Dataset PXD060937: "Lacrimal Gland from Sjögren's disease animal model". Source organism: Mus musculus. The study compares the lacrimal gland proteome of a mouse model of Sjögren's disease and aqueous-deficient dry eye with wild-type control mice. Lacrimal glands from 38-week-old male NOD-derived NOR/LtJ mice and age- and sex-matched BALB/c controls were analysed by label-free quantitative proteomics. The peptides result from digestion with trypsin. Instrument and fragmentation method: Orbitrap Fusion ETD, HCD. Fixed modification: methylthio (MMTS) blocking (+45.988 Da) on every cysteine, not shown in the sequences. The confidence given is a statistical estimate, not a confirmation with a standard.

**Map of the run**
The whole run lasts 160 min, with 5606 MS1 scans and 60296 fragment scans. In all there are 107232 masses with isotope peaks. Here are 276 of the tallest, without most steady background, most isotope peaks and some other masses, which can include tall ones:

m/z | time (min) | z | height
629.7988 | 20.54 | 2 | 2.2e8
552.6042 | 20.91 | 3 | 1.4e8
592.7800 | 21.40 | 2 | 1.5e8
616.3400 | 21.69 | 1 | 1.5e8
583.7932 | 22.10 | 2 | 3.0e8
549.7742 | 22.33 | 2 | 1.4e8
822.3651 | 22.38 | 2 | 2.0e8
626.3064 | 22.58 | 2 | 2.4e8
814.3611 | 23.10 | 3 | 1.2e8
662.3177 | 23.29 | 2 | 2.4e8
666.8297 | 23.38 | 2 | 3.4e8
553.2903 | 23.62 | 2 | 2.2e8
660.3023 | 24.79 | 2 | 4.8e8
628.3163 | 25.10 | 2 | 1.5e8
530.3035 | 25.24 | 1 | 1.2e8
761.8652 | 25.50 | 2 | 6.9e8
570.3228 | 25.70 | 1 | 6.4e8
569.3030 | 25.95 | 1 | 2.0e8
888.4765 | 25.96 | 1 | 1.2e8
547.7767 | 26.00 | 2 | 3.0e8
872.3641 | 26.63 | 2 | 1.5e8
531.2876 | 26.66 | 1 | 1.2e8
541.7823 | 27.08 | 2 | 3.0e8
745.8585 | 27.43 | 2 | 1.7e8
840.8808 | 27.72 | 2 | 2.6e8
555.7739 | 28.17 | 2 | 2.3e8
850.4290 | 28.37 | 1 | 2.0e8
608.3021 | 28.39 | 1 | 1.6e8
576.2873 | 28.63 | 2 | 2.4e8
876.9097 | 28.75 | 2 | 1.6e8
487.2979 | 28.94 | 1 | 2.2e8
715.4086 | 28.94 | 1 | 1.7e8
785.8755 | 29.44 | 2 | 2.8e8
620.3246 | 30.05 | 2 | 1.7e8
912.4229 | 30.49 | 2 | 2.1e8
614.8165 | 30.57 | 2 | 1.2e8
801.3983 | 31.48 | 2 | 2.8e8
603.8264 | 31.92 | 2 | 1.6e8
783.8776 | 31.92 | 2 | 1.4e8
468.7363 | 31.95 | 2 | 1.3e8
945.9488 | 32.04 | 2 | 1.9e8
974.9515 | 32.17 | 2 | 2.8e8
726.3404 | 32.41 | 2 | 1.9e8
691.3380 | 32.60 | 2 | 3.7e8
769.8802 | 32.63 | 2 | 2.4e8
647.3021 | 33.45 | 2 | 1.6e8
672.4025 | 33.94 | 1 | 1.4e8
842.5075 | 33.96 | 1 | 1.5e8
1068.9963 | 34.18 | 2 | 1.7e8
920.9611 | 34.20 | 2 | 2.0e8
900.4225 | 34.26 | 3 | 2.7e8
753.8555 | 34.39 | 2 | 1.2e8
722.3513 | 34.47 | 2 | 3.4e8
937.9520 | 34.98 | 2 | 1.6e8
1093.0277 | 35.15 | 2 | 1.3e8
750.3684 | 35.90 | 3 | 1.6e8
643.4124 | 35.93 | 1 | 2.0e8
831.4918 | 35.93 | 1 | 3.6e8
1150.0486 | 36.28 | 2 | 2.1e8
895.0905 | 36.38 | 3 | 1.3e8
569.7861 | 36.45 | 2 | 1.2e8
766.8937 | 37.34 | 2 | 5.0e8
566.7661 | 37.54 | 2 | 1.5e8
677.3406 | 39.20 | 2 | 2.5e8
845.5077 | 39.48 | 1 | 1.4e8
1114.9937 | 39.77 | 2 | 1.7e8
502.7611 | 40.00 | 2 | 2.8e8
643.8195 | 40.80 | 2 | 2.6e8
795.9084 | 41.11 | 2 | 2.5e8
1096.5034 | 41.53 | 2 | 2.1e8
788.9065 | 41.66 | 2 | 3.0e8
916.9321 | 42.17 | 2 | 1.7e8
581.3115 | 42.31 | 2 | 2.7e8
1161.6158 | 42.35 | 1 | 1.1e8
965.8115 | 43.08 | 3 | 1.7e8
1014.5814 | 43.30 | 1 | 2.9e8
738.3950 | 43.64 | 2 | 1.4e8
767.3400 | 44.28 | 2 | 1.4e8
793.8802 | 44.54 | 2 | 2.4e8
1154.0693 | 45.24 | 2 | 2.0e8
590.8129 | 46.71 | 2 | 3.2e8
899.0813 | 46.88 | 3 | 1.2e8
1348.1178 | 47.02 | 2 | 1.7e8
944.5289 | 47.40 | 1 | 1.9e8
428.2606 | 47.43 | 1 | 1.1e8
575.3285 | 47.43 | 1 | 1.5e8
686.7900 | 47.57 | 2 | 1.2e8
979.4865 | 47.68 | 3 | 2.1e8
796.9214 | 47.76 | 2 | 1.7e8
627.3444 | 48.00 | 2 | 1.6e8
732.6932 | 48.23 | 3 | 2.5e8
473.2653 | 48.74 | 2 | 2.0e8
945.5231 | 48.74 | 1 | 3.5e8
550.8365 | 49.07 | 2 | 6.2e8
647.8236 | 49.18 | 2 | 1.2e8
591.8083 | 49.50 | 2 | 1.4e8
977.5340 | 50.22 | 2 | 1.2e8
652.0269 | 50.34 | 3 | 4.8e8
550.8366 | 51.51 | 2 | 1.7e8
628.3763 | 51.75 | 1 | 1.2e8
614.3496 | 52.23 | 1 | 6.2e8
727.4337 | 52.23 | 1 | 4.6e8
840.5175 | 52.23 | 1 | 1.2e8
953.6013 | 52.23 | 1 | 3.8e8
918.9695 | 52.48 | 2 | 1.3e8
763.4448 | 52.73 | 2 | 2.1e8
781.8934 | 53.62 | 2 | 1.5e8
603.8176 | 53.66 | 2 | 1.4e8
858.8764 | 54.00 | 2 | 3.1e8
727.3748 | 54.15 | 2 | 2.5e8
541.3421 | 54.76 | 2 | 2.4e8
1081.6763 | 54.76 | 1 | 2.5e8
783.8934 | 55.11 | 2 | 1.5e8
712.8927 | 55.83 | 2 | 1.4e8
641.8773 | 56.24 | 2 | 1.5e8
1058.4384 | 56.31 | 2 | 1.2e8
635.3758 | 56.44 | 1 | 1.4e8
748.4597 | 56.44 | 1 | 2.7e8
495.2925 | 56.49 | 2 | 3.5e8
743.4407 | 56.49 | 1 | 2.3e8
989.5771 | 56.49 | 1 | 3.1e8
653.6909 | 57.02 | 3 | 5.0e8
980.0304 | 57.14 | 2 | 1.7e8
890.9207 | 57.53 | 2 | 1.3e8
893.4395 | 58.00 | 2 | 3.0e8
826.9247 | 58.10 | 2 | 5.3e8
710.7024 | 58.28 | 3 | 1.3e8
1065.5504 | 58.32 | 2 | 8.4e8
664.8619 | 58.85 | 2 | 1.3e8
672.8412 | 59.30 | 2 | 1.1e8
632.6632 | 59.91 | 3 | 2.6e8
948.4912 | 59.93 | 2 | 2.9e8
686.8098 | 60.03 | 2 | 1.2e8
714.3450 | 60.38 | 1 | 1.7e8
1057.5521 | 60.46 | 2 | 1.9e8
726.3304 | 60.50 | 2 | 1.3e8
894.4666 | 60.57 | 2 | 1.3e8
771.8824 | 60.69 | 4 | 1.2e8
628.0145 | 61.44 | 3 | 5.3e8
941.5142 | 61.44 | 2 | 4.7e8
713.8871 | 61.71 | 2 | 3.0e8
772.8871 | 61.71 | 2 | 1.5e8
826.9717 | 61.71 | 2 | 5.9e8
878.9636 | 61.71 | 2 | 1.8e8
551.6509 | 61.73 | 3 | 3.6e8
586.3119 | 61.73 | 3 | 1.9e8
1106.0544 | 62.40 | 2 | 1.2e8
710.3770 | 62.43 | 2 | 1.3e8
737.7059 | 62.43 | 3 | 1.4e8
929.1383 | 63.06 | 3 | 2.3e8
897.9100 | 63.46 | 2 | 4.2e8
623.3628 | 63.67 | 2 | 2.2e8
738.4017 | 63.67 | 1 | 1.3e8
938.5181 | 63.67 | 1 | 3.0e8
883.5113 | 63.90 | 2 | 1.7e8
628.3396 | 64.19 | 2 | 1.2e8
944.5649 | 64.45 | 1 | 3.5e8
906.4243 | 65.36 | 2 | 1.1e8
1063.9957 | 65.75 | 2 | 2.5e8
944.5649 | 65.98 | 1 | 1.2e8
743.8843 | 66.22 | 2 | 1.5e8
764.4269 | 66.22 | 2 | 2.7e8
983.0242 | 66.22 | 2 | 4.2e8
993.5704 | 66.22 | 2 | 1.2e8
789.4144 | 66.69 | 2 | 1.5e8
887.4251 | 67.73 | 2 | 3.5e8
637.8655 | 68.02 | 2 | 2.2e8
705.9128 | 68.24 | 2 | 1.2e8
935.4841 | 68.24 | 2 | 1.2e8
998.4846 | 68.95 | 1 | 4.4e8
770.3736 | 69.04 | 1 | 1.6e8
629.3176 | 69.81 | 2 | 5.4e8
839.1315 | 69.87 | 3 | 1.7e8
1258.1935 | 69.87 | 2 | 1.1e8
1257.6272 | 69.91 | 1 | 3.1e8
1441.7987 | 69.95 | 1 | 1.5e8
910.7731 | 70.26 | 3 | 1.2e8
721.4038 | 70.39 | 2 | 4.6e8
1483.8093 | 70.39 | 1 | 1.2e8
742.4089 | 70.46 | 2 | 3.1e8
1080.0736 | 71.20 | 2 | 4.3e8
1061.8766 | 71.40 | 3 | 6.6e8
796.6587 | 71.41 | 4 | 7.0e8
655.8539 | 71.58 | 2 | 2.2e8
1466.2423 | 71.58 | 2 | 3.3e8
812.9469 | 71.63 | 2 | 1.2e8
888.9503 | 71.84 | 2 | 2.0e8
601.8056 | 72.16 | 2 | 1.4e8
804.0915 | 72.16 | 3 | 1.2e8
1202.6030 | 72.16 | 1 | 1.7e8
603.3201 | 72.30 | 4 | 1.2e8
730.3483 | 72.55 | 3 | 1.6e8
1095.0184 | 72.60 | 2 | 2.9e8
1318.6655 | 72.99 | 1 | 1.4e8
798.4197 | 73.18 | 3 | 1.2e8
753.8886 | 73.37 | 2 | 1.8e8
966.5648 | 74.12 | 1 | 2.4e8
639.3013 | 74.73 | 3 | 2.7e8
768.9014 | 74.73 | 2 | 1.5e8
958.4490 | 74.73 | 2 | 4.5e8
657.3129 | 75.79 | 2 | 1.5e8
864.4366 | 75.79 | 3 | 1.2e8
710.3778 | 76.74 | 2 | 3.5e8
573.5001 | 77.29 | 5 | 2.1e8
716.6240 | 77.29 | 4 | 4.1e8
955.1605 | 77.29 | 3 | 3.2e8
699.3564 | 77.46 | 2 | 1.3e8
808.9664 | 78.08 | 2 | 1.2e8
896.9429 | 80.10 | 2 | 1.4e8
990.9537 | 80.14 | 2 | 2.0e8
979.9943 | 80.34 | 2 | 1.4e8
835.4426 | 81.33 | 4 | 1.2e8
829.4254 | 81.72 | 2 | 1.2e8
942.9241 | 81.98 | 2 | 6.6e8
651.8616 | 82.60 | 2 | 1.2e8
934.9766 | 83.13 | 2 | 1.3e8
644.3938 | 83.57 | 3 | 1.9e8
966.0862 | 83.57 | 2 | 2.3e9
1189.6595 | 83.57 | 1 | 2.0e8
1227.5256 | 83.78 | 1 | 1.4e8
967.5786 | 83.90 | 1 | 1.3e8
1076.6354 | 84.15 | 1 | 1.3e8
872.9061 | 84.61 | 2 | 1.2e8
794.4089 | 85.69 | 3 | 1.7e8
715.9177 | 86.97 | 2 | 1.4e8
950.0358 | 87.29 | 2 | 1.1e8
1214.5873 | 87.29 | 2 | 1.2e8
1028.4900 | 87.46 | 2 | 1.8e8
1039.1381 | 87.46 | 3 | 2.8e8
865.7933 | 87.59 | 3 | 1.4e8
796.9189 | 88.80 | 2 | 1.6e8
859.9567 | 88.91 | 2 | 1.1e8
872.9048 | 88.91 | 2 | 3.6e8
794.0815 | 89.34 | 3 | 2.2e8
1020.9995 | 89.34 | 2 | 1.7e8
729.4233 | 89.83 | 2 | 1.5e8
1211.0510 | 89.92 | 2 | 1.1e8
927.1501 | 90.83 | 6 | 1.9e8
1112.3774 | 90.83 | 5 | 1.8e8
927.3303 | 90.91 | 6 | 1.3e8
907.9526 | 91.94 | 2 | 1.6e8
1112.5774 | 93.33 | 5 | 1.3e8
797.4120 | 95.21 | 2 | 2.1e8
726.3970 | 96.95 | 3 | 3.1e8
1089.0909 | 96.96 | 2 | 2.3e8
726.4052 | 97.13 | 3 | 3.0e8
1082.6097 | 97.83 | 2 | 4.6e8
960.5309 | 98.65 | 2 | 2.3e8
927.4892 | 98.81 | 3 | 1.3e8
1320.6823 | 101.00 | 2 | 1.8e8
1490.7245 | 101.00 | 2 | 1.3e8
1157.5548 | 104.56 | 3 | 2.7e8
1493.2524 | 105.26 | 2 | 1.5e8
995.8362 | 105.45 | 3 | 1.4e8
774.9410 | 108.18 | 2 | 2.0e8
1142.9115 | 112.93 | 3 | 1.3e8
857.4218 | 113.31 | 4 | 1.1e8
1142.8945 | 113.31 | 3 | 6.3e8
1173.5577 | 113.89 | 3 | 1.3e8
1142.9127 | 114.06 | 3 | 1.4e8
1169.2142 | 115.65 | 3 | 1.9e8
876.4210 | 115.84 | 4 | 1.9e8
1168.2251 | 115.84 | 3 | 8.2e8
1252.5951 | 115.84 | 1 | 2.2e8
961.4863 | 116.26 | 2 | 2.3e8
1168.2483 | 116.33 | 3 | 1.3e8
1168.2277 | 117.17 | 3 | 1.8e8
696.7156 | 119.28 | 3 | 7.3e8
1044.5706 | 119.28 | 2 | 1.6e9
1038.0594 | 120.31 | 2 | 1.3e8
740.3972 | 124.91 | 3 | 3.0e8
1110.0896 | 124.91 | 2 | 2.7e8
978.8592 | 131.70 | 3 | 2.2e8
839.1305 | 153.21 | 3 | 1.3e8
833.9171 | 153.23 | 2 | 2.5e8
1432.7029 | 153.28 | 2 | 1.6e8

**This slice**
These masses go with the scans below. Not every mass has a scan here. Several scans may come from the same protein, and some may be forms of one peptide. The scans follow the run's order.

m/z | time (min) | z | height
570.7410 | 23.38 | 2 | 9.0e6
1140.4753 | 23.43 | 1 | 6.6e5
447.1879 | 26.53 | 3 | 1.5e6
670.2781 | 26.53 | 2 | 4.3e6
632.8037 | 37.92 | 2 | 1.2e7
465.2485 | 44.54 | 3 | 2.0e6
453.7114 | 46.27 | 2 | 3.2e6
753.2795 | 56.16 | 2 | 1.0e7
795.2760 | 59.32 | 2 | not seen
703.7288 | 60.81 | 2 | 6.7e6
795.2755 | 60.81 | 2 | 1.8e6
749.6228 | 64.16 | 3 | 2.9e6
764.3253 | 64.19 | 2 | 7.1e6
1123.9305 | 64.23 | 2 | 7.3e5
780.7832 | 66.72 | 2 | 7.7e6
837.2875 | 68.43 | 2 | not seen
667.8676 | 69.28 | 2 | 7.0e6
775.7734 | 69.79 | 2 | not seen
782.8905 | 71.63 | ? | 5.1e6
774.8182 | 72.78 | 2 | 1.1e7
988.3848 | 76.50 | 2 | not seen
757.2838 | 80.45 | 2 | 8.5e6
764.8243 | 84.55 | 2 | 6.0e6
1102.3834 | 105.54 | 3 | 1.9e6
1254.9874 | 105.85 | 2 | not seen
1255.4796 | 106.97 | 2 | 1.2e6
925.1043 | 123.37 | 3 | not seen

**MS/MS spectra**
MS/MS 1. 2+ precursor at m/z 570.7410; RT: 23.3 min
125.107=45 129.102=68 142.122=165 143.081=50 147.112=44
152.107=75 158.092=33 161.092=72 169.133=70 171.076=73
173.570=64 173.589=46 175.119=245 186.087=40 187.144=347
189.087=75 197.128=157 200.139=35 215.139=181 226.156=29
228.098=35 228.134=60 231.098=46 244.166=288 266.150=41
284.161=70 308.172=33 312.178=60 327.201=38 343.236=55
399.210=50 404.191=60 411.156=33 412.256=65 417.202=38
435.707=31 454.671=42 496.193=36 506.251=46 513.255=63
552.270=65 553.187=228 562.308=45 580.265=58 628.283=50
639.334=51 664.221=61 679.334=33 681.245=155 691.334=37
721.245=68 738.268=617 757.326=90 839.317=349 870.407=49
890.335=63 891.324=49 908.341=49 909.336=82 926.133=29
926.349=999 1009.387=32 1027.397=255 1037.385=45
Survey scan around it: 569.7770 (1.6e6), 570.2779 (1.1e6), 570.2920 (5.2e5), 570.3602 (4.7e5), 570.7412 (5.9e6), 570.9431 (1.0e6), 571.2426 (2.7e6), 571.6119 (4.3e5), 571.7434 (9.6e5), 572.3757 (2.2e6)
Ion assignments:
158.09 y1-NH3+
161.09 internal TS-CO
171.08 internal TS-H2O
175.12 y1+
186.09 internal GQ
187.14 a2+
189.09 internal TS
197.13 b2-H2O+
215.14 b2+
284.16 b3-H2O+
404.19 y3+
411.16 y7-H2O++
454.67 y8-H2O++
553.19 y4+
664.22 y5-NH3+
681.25 y5+
721.25 y6-NH3+
738.27 y6+
839.32 y7+
908.34 y8-H2O+
926.35 y8+
1009.39 y9-H2O+
1027.40 y9+
Peptide call: LTSTGQCNDR
Reliability: firm
Also possible: n/a
Probable co-eluting peptide: LGVIEDHSNR [z=2] - y4+ 513.26, y5+ 628.28, y6+ 757.33, y7+ 870.41

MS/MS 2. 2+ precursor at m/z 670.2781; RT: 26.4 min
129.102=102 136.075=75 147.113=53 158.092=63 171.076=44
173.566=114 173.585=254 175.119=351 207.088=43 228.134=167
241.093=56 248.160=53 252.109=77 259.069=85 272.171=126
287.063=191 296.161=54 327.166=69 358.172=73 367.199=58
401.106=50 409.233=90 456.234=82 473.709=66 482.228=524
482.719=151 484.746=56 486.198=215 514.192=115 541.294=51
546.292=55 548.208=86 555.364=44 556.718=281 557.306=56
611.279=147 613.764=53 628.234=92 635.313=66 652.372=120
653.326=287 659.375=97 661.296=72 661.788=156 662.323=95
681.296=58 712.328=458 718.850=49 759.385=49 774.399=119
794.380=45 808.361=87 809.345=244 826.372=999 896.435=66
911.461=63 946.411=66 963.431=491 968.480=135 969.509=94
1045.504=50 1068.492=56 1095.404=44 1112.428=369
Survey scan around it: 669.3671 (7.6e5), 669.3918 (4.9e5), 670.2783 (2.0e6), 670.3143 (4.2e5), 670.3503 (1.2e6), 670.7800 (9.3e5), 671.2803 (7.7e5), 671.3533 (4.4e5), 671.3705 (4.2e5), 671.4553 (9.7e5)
Ion assignments:
136.08 Imm-Y
158.09 y1-NH3+
175.12 y1+
228.13 b3+
252.11 internal HN
259.07 internal CH-CO
287.06 internal CH
401.11 internal CHN
473.71 y8-NH3++
486.20 a5+
514.19 b5+
548.21 y9-NH3++
556.72 y9++
611.28 y5+
628.23 b6+
712.33 y6+
808.36 y7-H2O+
809.35 y7-NH3+
826.37 y7+
946.41 y8-NH3+
963.43 y8+
1095.40 y9-NH3+
1112.43 y9+
Peptide call: GGICHNTEGSYR
Reliability: firm
Also possible: n/a

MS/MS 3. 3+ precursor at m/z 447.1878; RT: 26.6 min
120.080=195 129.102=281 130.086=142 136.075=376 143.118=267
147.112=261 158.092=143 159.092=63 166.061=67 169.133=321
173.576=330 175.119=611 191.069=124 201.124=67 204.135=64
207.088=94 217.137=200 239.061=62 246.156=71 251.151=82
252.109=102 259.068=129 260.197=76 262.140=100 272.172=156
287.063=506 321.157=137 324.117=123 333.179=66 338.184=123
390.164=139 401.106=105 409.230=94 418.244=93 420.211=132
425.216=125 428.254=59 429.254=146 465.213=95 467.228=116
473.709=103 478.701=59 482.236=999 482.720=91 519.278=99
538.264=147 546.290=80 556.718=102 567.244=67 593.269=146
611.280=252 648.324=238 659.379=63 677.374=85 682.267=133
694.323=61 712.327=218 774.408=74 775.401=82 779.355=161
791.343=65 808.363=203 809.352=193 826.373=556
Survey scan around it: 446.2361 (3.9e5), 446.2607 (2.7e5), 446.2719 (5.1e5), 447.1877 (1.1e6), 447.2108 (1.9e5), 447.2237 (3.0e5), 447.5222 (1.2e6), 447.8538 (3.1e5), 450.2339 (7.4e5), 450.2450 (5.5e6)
The same neutral mass as scan 2, at another charge and at about the same time. Shared peaks include scan 2's y1+, y5+, y6+, y7+ and y9++.
Ion assignments:
136.08 Imm-Y
158.09 y1-NH3+
175.12 y1+
252.11 internal HN
259.07 internal CH-CO
287.06 internal CH
321.16 y2-NH3+
338.18 y2+
401.11 internal CHN
425.22 y3+
465.21 y4-NH3+
473.71 y8-NH3++
482.24 y4+
556.72 y9++
593.27 y5-H2O+
611.28 y5+
694.32 y6-H2O+
712.33 y6+
808.36 y7-H2O+
809.35 y7-NH3+
826.37 y7+
Peptide call: GGICHNTEGSYR
Reliability: firm
Also possible: n/a

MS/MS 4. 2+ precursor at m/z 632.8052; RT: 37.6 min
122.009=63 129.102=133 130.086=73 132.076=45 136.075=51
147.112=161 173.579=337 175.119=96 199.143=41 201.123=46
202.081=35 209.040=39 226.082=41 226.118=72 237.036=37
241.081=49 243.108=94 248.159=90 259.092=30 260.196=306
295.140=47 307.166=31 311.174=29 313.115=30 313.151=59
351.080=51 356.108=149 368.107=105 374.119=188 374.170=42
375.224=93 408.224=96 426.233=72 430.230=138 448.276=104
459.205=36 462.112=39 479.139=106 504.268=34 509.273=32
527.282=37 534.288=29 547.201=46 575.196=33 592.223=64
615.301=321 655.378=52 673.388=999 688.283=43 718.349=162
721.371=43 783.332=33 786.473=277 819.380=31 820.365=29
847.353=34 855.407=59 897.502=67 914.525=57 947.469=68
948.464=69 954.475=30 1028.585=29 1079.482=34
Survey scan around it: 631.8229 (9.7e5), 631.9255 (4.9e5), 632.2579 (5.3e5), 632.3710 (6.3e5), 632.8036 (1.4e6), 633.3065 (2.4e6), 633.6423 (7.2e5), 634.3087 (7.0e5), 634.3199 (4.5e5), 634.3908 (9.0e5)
Ion assignments:
122.01 a1+
129.10 y1-H2O+
130.09 y1-NH3+
147.11 y1+
209.04 a2+
237.04 b2+
248.16 y2+
295.14 internal PQS-H2O
313.15 internal PQS
351.08 b3+
426.23 internal LPQS
430.23 internal QSIT
448.28 y4+
462.11 b4-NH3+
479.14 b4+
527.28 internal PQSIT
575.20 b5-NH3+
592.22 b5+
655.38 y6-H2O+
673.39 y6+
786.47 y7+
897.50 y8-NH3+
914.53 y8+
Peptide call: CSNQLPQSITK
Reliability: firm
Also possible: n/a

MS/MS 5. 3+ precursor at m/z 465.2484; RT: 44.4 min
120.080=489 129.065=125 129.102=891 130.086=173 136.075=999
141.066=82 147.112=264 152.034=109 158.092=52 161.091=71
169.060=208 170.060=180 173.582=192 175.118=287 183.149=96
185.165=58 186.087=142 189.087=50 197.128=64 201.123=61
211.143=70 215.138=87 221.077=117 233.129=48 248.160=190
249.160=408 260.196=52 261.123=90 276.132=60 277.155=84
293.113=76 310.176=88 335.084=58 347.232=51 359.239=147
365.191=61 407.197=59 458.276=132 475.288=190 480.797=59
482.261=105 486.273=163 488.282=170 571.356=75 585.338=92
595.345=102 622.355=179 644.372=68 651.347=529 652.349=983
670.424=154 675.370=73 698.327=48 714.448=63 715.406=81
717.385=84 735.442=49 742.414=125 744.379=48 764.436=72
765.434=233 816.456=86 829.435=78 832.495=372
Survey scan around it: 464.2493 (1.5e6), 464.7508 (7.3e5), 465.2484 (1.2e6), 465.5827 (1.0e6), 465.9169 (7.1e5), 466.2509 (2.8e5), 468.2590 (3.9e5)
Ion assignments:
120.08 Imm-F
129.10 y1-H2O+
130.09 y1-NH3+
147.11 y1+
158.09 a2+
169.06 b2-NH3+
186.09 b2+
201.12 y4-NH3++
248.16 y2+
276.13 internal FGA
335.08 b3+
347.23 y3+
475.29 y5+
480.80 y9++
486.27 internal PLFGA
585.34 internal PLFGAV
622.36 y6+
735.44 y7+
832.50 y8+
Peptide call: GQCVKPLFGAVTK
Reliability: firm
Also possible: n/a

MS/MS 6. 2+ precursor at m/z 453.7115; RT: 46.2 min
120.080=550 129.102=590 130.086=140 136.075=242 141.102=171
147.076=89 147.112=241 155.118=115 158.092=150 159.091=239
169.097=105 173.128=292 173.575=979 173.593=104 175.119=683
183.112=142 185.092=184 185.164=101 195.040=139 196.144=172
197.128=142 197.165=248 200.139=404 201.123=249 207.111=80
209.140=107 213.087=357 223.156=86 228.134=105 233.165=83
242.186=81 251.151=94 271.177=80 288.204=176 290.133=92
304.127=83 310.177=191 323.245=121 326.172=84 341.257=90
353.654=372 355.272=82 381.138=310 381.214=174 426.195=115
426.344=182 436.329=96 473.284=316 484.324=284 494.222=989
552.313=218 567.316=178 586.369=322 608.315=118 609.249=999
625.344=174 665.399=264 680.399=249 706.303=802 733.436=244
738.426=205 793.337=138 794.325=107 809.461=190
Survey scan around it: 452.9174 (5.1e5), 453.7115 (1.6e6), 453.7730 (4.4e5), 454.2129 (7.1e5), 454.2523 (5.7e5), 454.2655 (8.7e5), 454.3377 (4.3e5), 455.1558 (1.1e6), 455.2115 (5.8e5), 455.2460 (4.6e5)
Ion assignments:
158.09 y1-NH3+
173.13 a2+
175.12 y1+
183.11 b2-H2O+
201.12 b2+
326.17 internal PDL
353.65 y6++
381.14 y3+
494.22 y4+
609.25 y5+
706.30 y6+
793.34 y7+
Peptide call: ISPDLCGR
Reliability: firm
Also possible: n/a

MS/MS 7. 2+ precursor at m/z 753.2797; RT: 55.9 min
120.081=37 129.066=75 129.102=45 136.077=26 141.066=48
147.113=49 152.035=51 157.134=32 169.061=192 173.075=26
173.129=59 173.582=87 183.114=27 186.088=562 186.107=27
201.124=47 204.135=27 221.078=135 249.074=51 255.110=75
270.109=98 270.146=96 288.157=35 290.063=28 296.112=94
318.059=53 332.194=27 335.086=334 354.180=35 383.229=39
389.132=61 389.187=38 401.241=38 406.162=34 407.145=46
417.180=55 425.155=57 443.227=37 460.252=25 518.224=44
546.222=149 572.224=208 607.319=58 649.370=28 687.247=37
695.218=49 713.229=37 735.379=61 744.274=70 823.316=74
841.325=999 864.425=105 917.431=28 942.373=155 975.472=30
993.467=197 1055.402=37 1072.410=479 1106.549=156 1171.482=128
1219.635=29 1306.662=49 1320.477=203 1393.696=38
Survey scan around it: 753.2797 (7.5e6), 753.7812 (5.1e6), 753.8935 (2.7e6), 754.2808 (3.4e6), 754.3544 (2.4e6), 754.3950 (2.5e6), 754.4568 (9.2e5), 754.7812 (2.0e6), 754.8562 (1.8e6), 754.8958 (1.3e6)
Ion assignments: nothing assigned
Peptide call: unassigned

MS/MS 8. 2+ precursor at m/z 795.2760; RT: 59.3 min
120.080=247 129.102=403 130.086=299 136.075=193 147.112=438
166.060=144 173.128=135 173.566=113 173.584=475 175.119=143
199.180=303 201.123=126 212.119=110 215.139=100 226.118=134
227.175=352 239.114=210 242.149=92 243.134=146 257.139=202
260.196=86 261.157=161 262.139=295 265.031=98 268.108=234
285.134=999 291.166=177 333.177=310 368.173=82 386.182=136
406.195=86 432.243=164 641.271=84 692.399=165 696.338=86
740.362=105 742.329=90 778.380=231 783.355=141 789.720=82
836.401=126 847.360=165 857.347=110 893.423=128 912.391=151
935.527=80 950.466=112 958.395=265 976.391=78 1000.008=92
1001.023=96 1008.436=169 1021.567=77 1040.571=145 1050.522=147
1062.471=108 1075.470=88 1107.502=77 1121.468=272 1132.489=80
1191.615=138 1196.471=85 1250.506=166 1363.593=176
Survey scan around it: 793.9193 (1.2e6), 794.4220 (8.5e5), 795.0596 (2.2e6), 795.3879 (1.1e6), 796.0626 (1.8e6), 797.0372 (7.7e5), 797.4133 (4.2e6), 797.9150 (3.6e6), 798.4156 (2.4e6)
Ion assignments:
120.08 Imm-F
129.10 y1-H2O+
130.09 y1-NH3+
136.08 Imm-Y
147.11 y1+
265.03 b2+
783.36 y7-CH4SO+
847.36 y7+
912.39 y8-CH4SO+
976.39 y8+
1196.47 y10+
Peptide call: CDEGYESGFM[Oxidation]MMK
Reliability: tentative
Also possible: CDEGYESGFMM[Oxidation]MK, speculative; CDEGYESGFMMM[Oxidation]K, speculative

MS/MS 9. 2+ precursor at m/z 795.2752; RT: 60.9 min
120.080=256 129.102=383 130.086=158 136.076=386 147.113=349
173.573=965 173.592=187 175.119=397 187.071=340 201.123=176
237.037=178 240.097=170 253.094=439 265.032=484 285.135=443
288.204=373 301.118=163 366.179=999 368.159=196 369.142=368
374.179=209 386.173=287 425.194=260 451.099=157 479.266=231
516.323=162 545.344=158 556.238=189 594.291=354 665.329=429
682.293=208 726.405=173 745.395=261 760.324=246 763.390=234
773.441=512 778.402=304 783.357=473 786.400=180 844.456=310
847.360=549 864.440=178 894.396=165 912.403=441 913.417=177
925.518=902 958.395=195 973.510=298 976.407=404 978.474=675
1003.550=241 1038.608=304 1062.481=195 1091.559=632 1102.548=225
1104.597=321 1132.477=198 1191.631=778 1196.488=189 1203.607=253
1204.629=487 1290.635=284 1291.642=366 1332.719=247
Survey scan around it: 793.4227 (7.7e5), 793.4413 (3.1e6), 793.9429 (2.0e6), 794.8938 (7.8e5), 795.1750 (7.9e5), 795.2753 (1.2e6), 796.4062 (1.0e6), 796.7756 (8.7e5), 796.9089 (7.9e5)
Ion assignments:
120.08 Imm-F
129.10 y1-H2O+
130.09 y1-NH3+
136.08 Imm-Y
147.11 y1+
237.04 a2+
265.03 b2+
425.19 y3+
451.10 b4+
556.24 y4+
760.32 y6+
783.36 y7-CH4SO+
847.36 y7+
912.40 y8-CH4SO+
958.40 y8-H2O+
976.41 y8+
1196.49 y10+
Peptide call: CDEGYESGFMMM[Oxidation]K
Reliability: tentative
Also possible: CDEGYESGFMM[Oxidation]MK, tentative

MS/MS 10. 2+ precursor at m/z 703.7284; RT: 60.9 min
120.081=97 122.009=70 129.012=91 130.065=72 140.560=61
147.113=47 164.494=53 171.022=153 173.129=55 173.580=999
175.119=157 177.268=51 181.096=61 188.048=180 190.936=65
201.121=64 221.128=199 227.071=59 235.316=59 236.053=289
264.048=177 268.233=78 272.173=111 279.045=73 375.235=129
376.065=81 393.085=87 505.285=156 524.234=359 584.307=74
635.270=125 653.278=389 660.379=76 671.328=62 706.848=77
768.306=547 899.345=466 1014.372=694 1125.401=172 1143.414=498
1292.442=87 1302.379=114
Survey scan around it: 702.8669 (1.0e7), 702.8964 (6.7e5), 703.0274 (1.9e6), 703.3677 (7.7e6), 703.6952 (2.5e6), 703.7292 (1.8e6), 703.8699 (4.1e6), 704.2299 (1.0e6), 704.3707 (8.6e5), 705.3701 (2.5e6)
Ion assignments:
175.12 y1+
236.05 a2+
264.05 b2+
375.24 y3+
376.07 b3-NH3+
524.23 y4+
635.27 y5-H2O+
653.28 y5+
768.31 y6+
899.35 y7+
1014.37 y8+
1125.40 y9-H2O+
1143.41 y9+
Peptide call: NCEDMDECSIR
Reliability: firm
Also possible: n/a

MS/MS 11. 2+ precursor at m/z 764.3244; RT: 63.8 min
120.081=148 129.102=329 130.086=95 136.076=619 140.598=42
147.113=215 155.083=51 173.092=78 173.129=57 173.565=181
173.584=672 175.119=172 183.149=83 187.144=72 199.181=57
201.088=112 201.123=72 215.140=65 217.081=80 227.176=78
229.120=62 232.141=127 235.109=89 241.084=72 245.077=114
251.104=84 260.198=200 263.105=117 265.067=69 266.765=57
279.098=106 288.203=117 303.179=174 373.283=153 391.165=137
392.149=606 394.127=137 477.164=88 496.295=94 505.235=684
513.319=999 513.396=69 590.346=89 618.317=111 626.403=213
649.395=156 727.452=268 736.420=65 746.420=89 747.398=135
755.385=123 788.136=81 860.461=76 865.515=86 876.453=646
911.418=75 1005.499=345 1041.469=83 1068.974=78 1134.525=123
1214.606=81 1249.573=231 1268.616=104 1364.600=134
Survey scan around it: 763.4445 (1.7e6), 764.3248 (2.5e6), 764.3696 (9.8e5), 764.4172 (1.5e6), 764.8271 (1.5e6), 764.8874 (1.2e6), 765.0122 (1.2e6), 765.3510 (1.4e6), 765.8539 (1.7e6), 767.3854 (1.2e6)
Ion assignments:
136.08 Imm-Y
175.12 y1+
187.14 internal TL-CO
215.14 internal TL
232.14 y2+
245.08 internal DE
251.10 a2+
279.10 b2+
303.18 y3+
394.13 b3+
496.30 y5-NH3+
513.32 y5+
626.40 y6+
727.45 y7+
876.45 y8+
1005.50 y9+
1134.53 y10+
1249.57 y11+
1364.60 y12+
Peptide call: YDDEECTLPIAGR
Reliability: firm
Also possible: n/a

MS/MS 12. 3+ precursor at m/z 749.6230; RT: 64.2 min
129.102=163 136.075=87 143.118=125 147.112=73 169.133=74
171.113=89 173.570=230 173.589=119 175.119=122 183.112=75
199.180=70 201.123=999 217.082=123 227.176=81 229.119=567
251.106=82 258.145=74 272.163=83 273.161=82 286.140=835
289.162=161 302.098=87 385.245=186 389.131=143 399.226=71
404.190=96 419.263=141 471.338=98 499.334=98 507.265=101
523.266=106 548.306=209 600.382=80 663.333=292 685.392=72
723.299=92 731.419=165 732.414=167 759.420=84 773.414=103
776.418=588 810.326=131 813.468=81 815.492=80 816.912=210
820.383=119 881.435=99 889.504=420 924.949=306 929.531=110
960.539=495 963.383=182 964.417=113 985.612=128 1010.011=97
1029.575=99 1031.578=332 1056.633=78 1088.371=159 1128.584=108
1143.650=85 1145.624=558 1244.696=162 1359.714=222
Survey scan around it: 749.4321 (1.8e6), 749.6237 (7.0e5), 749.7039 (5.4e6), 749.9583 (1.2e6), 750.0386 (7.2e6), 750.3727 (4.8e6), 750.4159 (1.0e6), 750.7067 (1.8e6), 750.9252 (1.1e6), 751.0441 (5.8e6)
Ion assignments:
136.08 Imm-Y
175.12 y1+
289.16 y3+
404.19 y4+
723.30 y7+
810.33 y8+
963.38 b9+
1088.37 y10+
Peptide call: GYIGTHCGQPVCESGCLN[Deamidated]GGR
Reliability: good
Also possible: n/a

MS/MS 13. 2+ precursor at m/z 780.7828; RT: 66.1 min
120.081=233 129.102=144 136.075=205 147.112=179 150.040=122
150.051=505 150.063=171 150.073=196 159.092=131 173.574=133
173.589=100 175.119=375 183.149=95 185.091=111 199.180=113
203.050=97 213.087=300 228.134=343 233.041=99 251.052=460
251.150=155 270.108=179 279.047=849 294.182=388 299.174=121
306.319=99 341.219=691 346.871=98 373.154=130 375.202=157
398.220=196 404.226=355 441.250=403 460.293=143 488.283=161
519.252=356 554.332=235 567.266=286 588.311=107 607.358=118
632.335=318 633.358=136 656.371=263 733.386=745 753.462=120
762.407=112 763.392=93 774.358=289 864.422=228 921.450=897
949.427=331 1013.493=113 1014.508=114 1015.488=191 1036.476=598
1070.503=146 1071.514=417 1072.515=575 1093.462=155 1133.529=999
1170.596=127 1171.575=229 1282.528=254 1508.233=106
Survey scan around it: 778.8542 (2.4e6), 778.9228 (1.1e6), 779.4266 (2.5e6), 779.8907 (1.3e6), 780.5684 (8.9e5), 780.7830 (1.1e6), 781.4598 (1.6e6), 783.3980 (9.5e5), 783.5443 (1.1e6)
Ion assignments:
175.12 y1+
251.05 a2+
270.11 internal PN[Deamidated]G
279.05 b2+
404.23 y4+
519.25 y5+
567.27 y11++
632.34 y6+
733.39 y7+
864.42 y8+
921.45 y9+
1036.48 y10+
1133.53 y11+
1282.53 y12+
Peptide call: CECPN[Deamidated]GMTLDATGR
Reliability: firm
Also possible: n/a

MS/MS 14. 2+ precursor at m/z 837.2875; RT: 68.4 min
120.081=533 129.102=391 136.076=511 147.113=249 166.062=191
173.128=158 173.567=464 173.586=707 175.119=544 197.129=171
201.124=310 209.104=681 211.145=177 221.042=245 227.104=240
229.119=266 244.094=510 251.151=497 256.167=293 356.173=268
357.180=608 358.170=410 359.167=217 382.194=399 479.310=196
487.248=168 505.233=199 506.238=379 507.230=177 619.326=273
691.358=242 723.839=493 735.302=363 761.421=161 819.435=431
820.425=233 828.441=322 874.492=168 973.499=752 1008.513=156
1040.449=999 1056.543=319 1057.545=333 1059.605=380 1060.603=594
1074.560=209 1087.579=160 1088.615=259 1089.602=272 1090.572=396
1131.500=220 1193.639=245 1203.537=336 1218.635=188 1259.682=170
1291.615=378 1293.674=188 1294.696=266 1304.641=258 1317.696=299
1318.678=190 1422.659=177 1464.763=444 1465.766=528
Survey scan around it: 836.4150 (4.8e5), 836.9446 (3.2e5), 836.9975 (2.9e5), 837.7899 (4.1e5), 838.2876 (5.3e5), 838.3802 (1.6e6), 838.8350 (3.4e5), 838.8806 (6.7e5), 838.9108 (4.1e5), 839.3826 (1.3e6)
Ion assignments:
120.08 Imm-F
136.08 Imm-Y
175.12 y1+
221.04 b2+
735.30 y6+
1040.45 y9+
Peptide call: CACTYGFTGPQCER
Reliability: good
Also possible: n/a

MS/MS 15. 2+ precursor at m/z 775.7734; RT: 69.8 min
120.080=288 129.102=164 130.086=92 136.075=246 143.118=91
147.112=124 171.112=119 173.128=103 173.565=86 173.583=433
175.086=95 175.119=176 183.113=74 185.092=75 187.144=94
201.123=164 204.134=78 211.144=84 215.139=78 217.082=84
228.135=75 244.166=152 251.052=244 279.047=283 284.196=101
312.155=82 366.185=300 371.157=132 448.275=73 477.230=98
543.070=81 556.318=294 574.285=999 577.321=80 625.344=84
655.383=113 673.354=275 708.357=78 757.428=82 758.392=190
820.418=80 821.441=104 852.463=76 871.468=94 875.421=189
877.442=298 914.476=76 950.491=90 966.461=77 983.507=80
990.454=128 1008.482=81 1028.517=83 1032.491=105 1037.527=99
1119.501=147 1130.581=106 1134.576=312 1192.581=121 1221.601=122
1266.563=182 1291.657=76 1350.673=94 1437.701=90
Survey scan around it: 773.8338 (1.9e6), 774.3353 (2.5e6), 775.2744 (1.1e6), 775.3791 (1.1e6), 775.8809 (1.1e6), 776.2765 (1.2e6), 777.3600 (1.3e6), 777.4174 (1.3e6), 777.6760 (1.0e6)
Ion assignments:
120.08 Imm-F
129.10 y1-H2O+
130.09 y1-NH3+
147.11 y1+
204.13 y2+
251.05 a2+
279.05 b2+
371.16 internal PSAD
477.23 y5+
543.07 b4+
574.29 y6+
673.35 y7+
820.42 y8+
877.44 y9+
1008.48 y10+
Peptide call: CECDMGFVPSADGK
Reliability: firm
Also possible: n/a

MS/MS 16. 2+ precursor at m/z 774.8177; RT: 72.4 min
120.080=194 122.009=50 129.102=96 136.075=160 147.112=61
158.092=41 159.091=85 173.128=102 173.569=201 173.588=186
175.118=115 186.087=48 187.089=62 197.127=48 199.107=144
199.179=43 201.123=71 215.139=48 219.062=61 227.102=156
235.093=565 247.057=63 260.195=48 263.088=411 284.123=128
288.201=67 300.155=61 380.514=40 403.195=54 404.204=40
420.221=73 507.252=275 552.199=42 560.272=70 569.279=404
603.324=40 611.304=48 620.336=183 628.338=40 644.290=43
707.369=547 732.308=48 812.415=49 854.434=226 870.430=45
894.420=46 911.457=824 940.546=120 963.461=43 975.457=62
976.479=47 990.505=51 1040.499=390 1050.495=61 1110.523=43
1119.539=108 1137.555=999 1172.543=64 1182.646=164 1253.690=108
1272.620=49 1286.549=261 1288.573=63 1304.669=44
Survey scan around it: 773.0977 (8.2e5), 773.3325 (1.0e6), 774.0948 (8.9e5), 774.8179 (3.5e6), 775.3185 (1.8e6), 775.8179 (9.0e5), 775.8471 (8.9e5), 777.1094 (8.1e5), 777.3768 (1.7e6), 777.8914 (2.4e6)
Ion assignments:
120.08 Imm-F
122.01 a1+
158.09 y1-NH3+
173.13 internal SL-CO
175.12 y1+
199.11 internal PE-CO
201.12 internal SL
219.06 internal CP-CO
227.10 internal PE
235.09 a2+
247.06 internal CP
263.09 b2+
284.12 internal PEG
403.20 y4-NH3+
420.22 y4+
507.25 y5+
560.27 y11-H2O++
569.28 y11++
620.34 y6+
707.37 y7+
854.43 y8+
911.46 y9+
1040.50 y10+
1119.54 y11-H2O+
1137.56 y11+
1286.55 y12+
Peptide call: CLCPEGFSLSSTGR
Reliability: firm
Also possible: n/a

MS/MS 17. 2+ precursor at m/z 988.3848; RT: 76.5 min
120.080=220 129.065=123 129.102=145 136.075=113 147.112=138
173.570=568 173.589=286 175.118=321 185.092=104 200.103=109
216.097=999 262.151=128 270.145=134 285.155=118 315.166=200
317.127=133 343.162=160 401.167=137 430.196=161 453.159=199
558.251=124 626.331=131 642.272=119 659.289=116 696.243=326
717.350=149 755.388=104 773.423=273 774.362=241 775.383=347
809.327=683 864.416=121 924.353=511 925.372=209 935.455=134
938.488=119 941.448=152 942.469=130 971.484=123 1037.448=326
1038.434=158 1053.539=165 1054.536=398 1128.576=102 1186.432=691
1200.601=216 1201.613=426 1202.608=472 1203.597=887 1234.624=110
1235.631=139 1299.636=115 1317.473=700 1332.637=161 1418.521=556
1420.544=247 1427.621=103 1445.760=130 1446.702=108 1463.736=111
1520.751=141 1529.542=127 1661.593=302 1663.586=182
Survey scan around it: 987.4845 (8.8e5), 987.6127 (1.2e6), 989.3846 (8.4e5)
Ion assignments:
175.12 y1+
216.10 b2+
315.17 b3+
343.16 internal VDQ
430.20 b4+
453.16 y3+
558.25 b5+
642.27 b6-NH3+
696.24 y5+
809.33 y6+
924.35 y7+
1186.43 y9+
1317.47 y10+
1418.52 y11+
1529.54 y12-NH3+
1661.59 y13+
Peptide call: TNVDQTMCLDINECER
Reliability: firm
Also possible: n/a

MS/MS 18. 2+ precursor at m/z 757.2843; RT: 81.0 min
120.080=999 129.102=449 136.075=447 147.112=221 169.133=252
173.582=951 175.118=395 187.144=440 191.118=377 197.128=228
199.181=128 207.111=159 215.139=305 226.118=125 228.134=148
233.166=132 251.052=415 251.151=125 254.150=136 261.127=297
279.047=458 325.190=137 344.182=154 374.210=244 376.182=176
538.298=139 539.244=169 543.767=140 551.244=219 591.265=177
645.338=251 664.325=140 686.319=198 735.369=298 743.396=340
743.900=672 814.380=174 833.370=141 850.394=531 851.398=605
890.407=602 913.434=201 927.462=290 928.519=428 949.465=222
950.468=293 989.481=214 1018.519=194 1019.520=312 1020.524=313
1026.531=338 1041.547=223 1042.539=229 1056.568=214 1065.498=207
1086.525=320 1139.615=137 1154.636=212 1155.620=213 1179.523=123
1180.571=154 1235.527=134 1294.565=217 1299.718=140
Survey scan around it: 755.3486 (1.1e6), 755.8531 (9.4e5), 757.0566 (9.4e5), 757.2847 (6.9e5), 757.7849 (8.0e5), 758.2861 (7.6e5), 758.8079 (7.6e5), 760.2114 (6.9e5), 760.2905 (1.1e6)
Ion assignments:
120.08 Imm-F
129.10 y1-H2O+
136.08 Imm-Y
147.11 y1+
251.05 a2+
254.15 internal PVG
279.05 b2+
376.18 y3+
539.24 y4+
543.77 y9++
686.32 y5+
833.37 y6+
890.41 y7+
989.48 y8+
1086.53 y9+
1235.53 y10+
Peptide call: CECPVGFFYNDK
Reliability: firm
Also possible: n/a

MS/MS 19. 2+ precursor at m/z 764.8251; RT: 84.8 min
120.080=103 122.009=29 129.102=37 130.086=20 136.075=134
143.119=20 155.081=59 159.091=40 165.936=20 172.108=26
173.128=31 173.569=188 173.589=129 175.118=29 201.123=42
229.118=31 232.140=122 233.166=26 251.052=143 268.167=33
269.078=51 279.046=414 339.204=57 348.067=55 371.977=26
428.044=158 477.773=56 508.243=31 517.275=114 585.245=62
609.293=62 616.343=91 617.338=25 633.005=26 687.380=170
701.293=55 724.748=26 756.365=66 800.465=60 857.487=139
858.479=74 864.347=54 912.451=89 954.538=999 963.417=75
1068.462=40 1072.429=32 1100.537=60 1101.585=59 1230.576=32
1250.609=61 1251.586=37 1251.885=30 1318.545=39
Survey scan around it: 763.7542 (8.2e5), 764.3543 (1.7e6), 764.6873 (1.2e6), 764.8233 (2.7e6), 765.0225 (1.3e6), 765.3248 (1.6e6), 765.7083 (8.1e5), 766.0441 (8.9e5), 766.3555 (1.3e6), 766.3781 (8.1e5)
Ion assignments:
120.08 Imm-F
122.01 a1+
155.08 internal PG
175.12 y1+
201.12 internal LD-CO
229.12 internal LD
232.14 y2+
251.05 a2+
268.17 internal PGL
279.05 b2+
339.20 internal PGLA
428.04 b3+
477.77 y10++
517.28 y5+
616.34 y6+
687.38 y7+
800.47 y8+
857.49 y9+
954.54 y10+
1250.61 y12+
Peptide call: CECFPGLAVGLDGR
Reliability: firm
Also possible: n/a
Probable co-eluting peptide: WGEAGAEYVVESTGVFTTMEK [z=3] - y4+ 508.24, y5+ 609.29, b7+ 701.29, y6+ 756.37, y8+ 912.45, b9+ 963.42, y10+ 1100.54

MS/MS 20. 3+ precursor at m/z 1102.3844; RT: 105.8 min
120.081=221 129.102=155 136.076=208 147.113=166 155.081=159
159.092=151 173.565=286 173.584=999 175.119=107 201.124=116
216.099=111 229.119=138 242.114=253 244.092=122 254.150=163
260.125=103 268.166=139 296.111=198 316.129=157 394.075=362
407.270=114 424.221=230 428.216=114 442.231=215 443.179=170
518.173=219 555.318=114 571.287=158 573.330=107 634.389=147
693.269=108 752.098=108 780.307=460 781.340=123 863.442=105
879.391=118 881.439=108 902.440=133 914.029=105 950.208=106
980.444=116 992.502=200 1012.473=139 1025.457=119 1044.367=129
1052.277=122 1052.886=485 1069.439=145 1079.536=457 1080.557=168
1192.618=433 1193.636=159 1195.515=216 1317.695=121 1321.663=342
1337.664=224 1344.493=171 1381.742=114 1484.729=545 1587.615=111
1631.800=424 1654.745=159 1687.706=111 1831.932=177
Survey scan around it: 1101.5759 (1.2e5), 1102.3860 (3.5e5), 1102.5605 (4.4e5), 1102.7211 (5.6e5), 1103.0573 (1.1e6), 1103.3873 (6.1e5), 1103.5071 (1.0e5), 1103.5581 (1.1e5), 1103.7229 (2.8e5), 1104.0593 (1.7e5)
Ion assignments:
120.08 Imm-F
129.10 y1-H2O+
136.08 Imm-Y
147.11 y1+
244.09 internal GGE
254.15 internal PGV
268.17 internal IPG
296.11 y2+
394.08 b3+
443.18 y3+
518.17 internal PGVCD
693.27 y5+
780.31 y6+
1044.37 y19-NH3++
1052.89 y19++
1195.52 y10+
Peptide call: CEDIDECSTIPGVCDGGECTNTVSSYFCK
Reliability: good
Also possible: n/a
Probable co-eluting peptide: STAISLFYELSENDLNFIK [z=2] - b3+ 260.13, y5+ 634.39, y8+ 992.50, y9+ 1079.54, y10+ 1192.62, y11+ 1321.66, y12+ 1484.73, y13+ 1631.80

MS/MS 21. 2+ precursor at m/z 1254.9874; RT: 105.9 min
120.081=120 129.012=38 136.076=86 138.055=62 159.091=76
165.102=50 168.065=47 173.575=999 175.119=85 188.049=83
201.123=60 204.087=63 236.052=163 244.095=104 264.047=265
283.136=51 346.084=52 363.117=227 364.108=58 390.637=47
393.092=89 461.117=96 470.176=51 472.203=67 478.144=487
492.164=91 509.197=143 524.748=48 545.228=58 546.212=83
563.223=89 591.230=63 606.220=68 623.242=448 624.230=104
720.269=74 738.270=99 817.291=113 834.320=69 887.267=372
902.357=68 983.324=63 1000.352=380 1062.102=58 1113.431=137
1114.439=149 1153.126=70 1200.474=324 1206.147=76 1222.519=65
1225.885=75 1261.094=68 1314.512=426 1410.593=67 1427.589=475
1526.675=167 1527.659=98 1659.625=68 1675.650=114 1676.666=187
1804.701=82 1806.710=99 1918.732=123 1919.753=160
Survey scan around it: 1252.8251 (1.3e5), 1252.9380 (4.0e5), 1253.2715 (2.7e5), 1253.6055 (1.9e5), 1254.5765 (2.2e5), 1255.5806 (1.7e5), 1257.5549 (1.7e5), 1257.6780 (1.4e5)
Ion assignments:
175.12 y1+
201.12 internal SL
236.05 a2+
244.10 internal NE
264.05 b2+
346.08 b3-NH3+
363.12 b3+
393.09 internal NEC
461.12 b4-NH3+
472.20 internal DINE
478.14 b4+
492.16 y4-NH3+
509.20 y4+
591.23 b5+
606.22 y5-NH3+
623.24 y5+
720.27 y6-H2O+
738.27 y6+
817.29 b7-NH3+
834.32 b7+
887.27 y7+
983.32 b8+
1000.35 y8+
1113.43 y9+
1114.44 y9+ 13C
1200.47 y10+
1314.51 y11+
1427.59 y12+
1526.68 y13+
1675.65 y14+
1676.67 y14+ 13C
1804.70 y15+
1918.73 y16+
Peptide call: NCVDINECVLNSLLCDNGQCR
Reliability: firm
Also possible: n/a

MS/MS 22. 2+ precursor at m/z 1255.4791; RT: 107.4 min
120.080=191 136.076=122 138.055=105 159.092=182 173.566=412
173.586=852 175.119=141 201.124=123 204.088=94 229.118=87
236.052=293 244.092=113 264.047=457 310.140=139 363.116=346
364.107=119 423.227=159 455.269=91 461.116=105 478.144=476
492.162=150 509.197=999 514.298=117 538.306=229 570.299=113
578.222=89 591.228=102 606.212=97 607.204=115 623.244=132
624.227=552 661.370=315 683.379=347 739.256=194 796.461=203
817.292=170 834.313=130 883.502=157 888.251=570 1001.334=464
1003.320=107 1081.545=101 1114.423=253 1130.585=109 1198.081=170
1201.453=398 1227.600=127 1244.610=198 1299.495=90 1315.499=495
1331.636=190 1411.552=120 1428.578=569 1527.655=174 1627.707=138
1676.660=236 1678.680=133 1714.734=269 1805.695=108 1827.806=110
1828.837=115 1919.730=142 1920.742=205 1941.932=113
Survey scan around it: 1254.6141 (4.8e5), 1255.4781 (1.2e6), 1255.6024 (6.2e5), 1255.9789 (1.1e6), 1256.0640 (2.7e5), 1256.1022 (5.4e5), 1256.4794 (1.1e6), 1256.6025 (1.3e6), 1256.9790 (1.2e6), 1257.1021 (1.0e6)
Compared with scan 21, the neutral mass is about 0.98 Da heavier. Recurring here: scan 21's b2+, b3+, b4+, b5+, b7+, y1+ and y4+. Shifted by that mass: that scan's y5+ to 624.23, y6+ to 739.26, y7+ to 888.25, y8+ to 1001.33, y9+ to 1114.42.
Ion assignments:
175.12 y1+
201.12 internal SL
229.12 internal DI
236.05 a2+
244.09 internal NE
264.05 b2+
363.12 b3+
461.12 b4-NH3+
478.14 b4+
492.16 internal NECV
509.20 y4+
591.23 b5+
607.20 y5-NH3+
624.23 y5+
739.26 y6+
817.29 b7-NH3+
834.31 b7+
888.25 y7+
1001.33 y8+
1114.42 y9+
1201.45 y10+
1315.50 y11+
1411.55 y12-NH3+
1428.58 y12+
1527.66 y13+
1676.66 y14+
1805.70 y15+
1919.73 y16+
1920.74 y16+ 13C
Peptide call: NCVDINECVLNSLLCDN[Deamidated]GQCR
Reliability: firm
Also possible: n/a

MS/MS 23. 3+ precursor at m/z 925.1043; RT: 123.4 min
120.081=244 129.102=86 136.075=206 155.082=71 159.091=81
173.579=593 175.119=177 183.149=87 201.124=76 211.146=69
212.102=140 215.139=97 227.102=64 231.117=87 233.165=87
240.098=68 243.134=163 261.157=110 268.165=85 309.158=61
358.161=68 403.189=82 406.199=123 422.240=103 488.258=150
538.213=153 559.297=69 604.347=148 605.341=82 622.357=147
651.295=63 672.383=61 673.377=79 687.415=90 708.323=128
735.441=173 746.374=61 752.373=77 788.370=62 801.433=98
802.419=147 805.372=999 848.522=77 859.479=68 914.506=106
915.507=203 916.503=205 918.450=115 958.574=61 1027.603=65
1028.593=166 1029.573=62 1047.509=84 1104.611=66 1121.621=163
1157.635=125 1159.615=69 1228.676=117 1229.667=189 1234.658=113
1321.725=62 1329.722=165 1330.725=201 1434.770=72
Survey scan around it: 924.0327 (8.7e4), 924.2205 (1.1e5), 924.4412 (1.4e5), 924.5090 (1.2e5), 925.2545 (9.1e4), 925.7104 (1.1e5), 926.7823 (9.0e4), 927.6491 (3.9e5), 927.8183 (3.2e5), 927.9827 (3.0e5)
Ion assignments:
129.10 y1-H2O+
212.10 b2+
261.16 y3+
268.17 internal LPG
309.16 b3+
358.16 internal LED
403.19 y8++
422.24 b4+
538.21 y5+
604.35 b6-H2O+
605.34 b6-NH3+
622.36 b6+
651.30 y6+
708.32 y7+
735.44 b7+
805.37 y8+
848.52 b8+
918.45 y9+
1047.51 y10+
Peptide call: PNPITVILEDIDECQELPGLCQGGK
Reliability: firm
Also possible: n/a

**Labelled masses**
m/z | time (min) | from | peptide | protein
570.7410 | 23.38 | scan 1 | LTSTGQCNDR | Fbn1
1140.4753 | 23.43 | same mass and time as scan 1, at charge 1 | LTSTGQCNDR | Fbn1
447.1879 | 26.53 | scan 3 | GGICHNTEGSYR | Fbn1
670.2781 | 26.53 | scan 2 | GGICHNTEGSYR | Fbn1
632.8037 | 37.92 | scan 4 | CSNQLPQSITK | Fbn1
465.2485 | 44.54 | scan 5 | GQCVKPLFGAVTK | Fbn1
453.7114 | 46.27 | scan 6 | ISPDLCGR | Fbn1
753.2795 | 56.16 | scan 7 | unlabelled | -
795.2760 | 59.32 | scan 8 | CDEGYESGFM[Oxidation]MMK (site uncertain) | Fbn1
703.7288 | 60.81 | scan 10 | NCEDMDECSIR | Fbn1
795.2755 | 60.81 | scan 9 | CDEGYESGFMMM[Oxidation]K (site uncertain) | Fbn1
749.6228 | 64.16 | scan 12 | GYIGTHCGQPVCESGCLN[Deamidated]GGR | Fbn1
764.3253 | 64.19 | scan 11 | YDDEECTLPIAGR | Fbn1
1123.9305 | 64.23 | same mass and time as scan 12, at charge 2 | GYIGTHCGQPVCESGCLN[Deamidated]GGR | Fbn1
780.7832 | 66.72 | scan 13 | CECPN[Deamidated]GMTLDATGR | Fbn1
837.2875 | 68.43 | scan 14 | CACTYGFTGPQCER | Fbn1
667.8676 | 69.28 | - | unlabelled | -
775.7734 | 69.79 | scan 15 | CECDMGFVPSADGK | Fbn1
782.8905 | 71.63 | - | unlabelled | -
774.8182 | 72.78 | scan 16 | CLCPEGFSLSSTGR | Fbn1
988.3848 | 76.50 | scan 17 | TNVDQTMCLDINECER | Fbn1
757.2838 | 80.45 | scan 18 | CECPVGFFYNDK | Fbn1
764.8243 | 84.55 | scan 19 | CECFPGLAVGLDGR | Fbn1
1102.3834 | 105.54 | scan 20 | CEDIDECSTIPGVCDGGECTNTVSSYFCK | Fbn1
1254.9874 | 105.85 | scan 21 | NCVDINECVLNSLLCDNGQCR | Fbn1
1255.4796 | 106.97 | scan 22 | NCVDINECVLNSLLCDN[Deamidated]GQCR | Fbn1
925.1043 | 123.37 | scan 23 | PNPITVILEDIDECQELPGLCQGGK | Fbn1

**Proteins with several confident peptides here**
- Scans 1, 2, 3, 4, 5, 6, 8, 9, 10, 11, 12, 13, 14, 15, 16, 17, 18, 19, 20, 21, 22 and 23: 19 peptides of Fibrillin-1 (Fbn1, Q61554). These scans cover residues 139-159, 166-179, 286-314, 345-355, 571-581, 639-652, 670-682, 764-784, 937-950, 964-976, 1078-1085, 1099-1111, 1128-1139, 1431-1444, 1599-1623, 1793-1804, 1843-1852, 1884-1899 and 2040-2053 of its 2873 residues.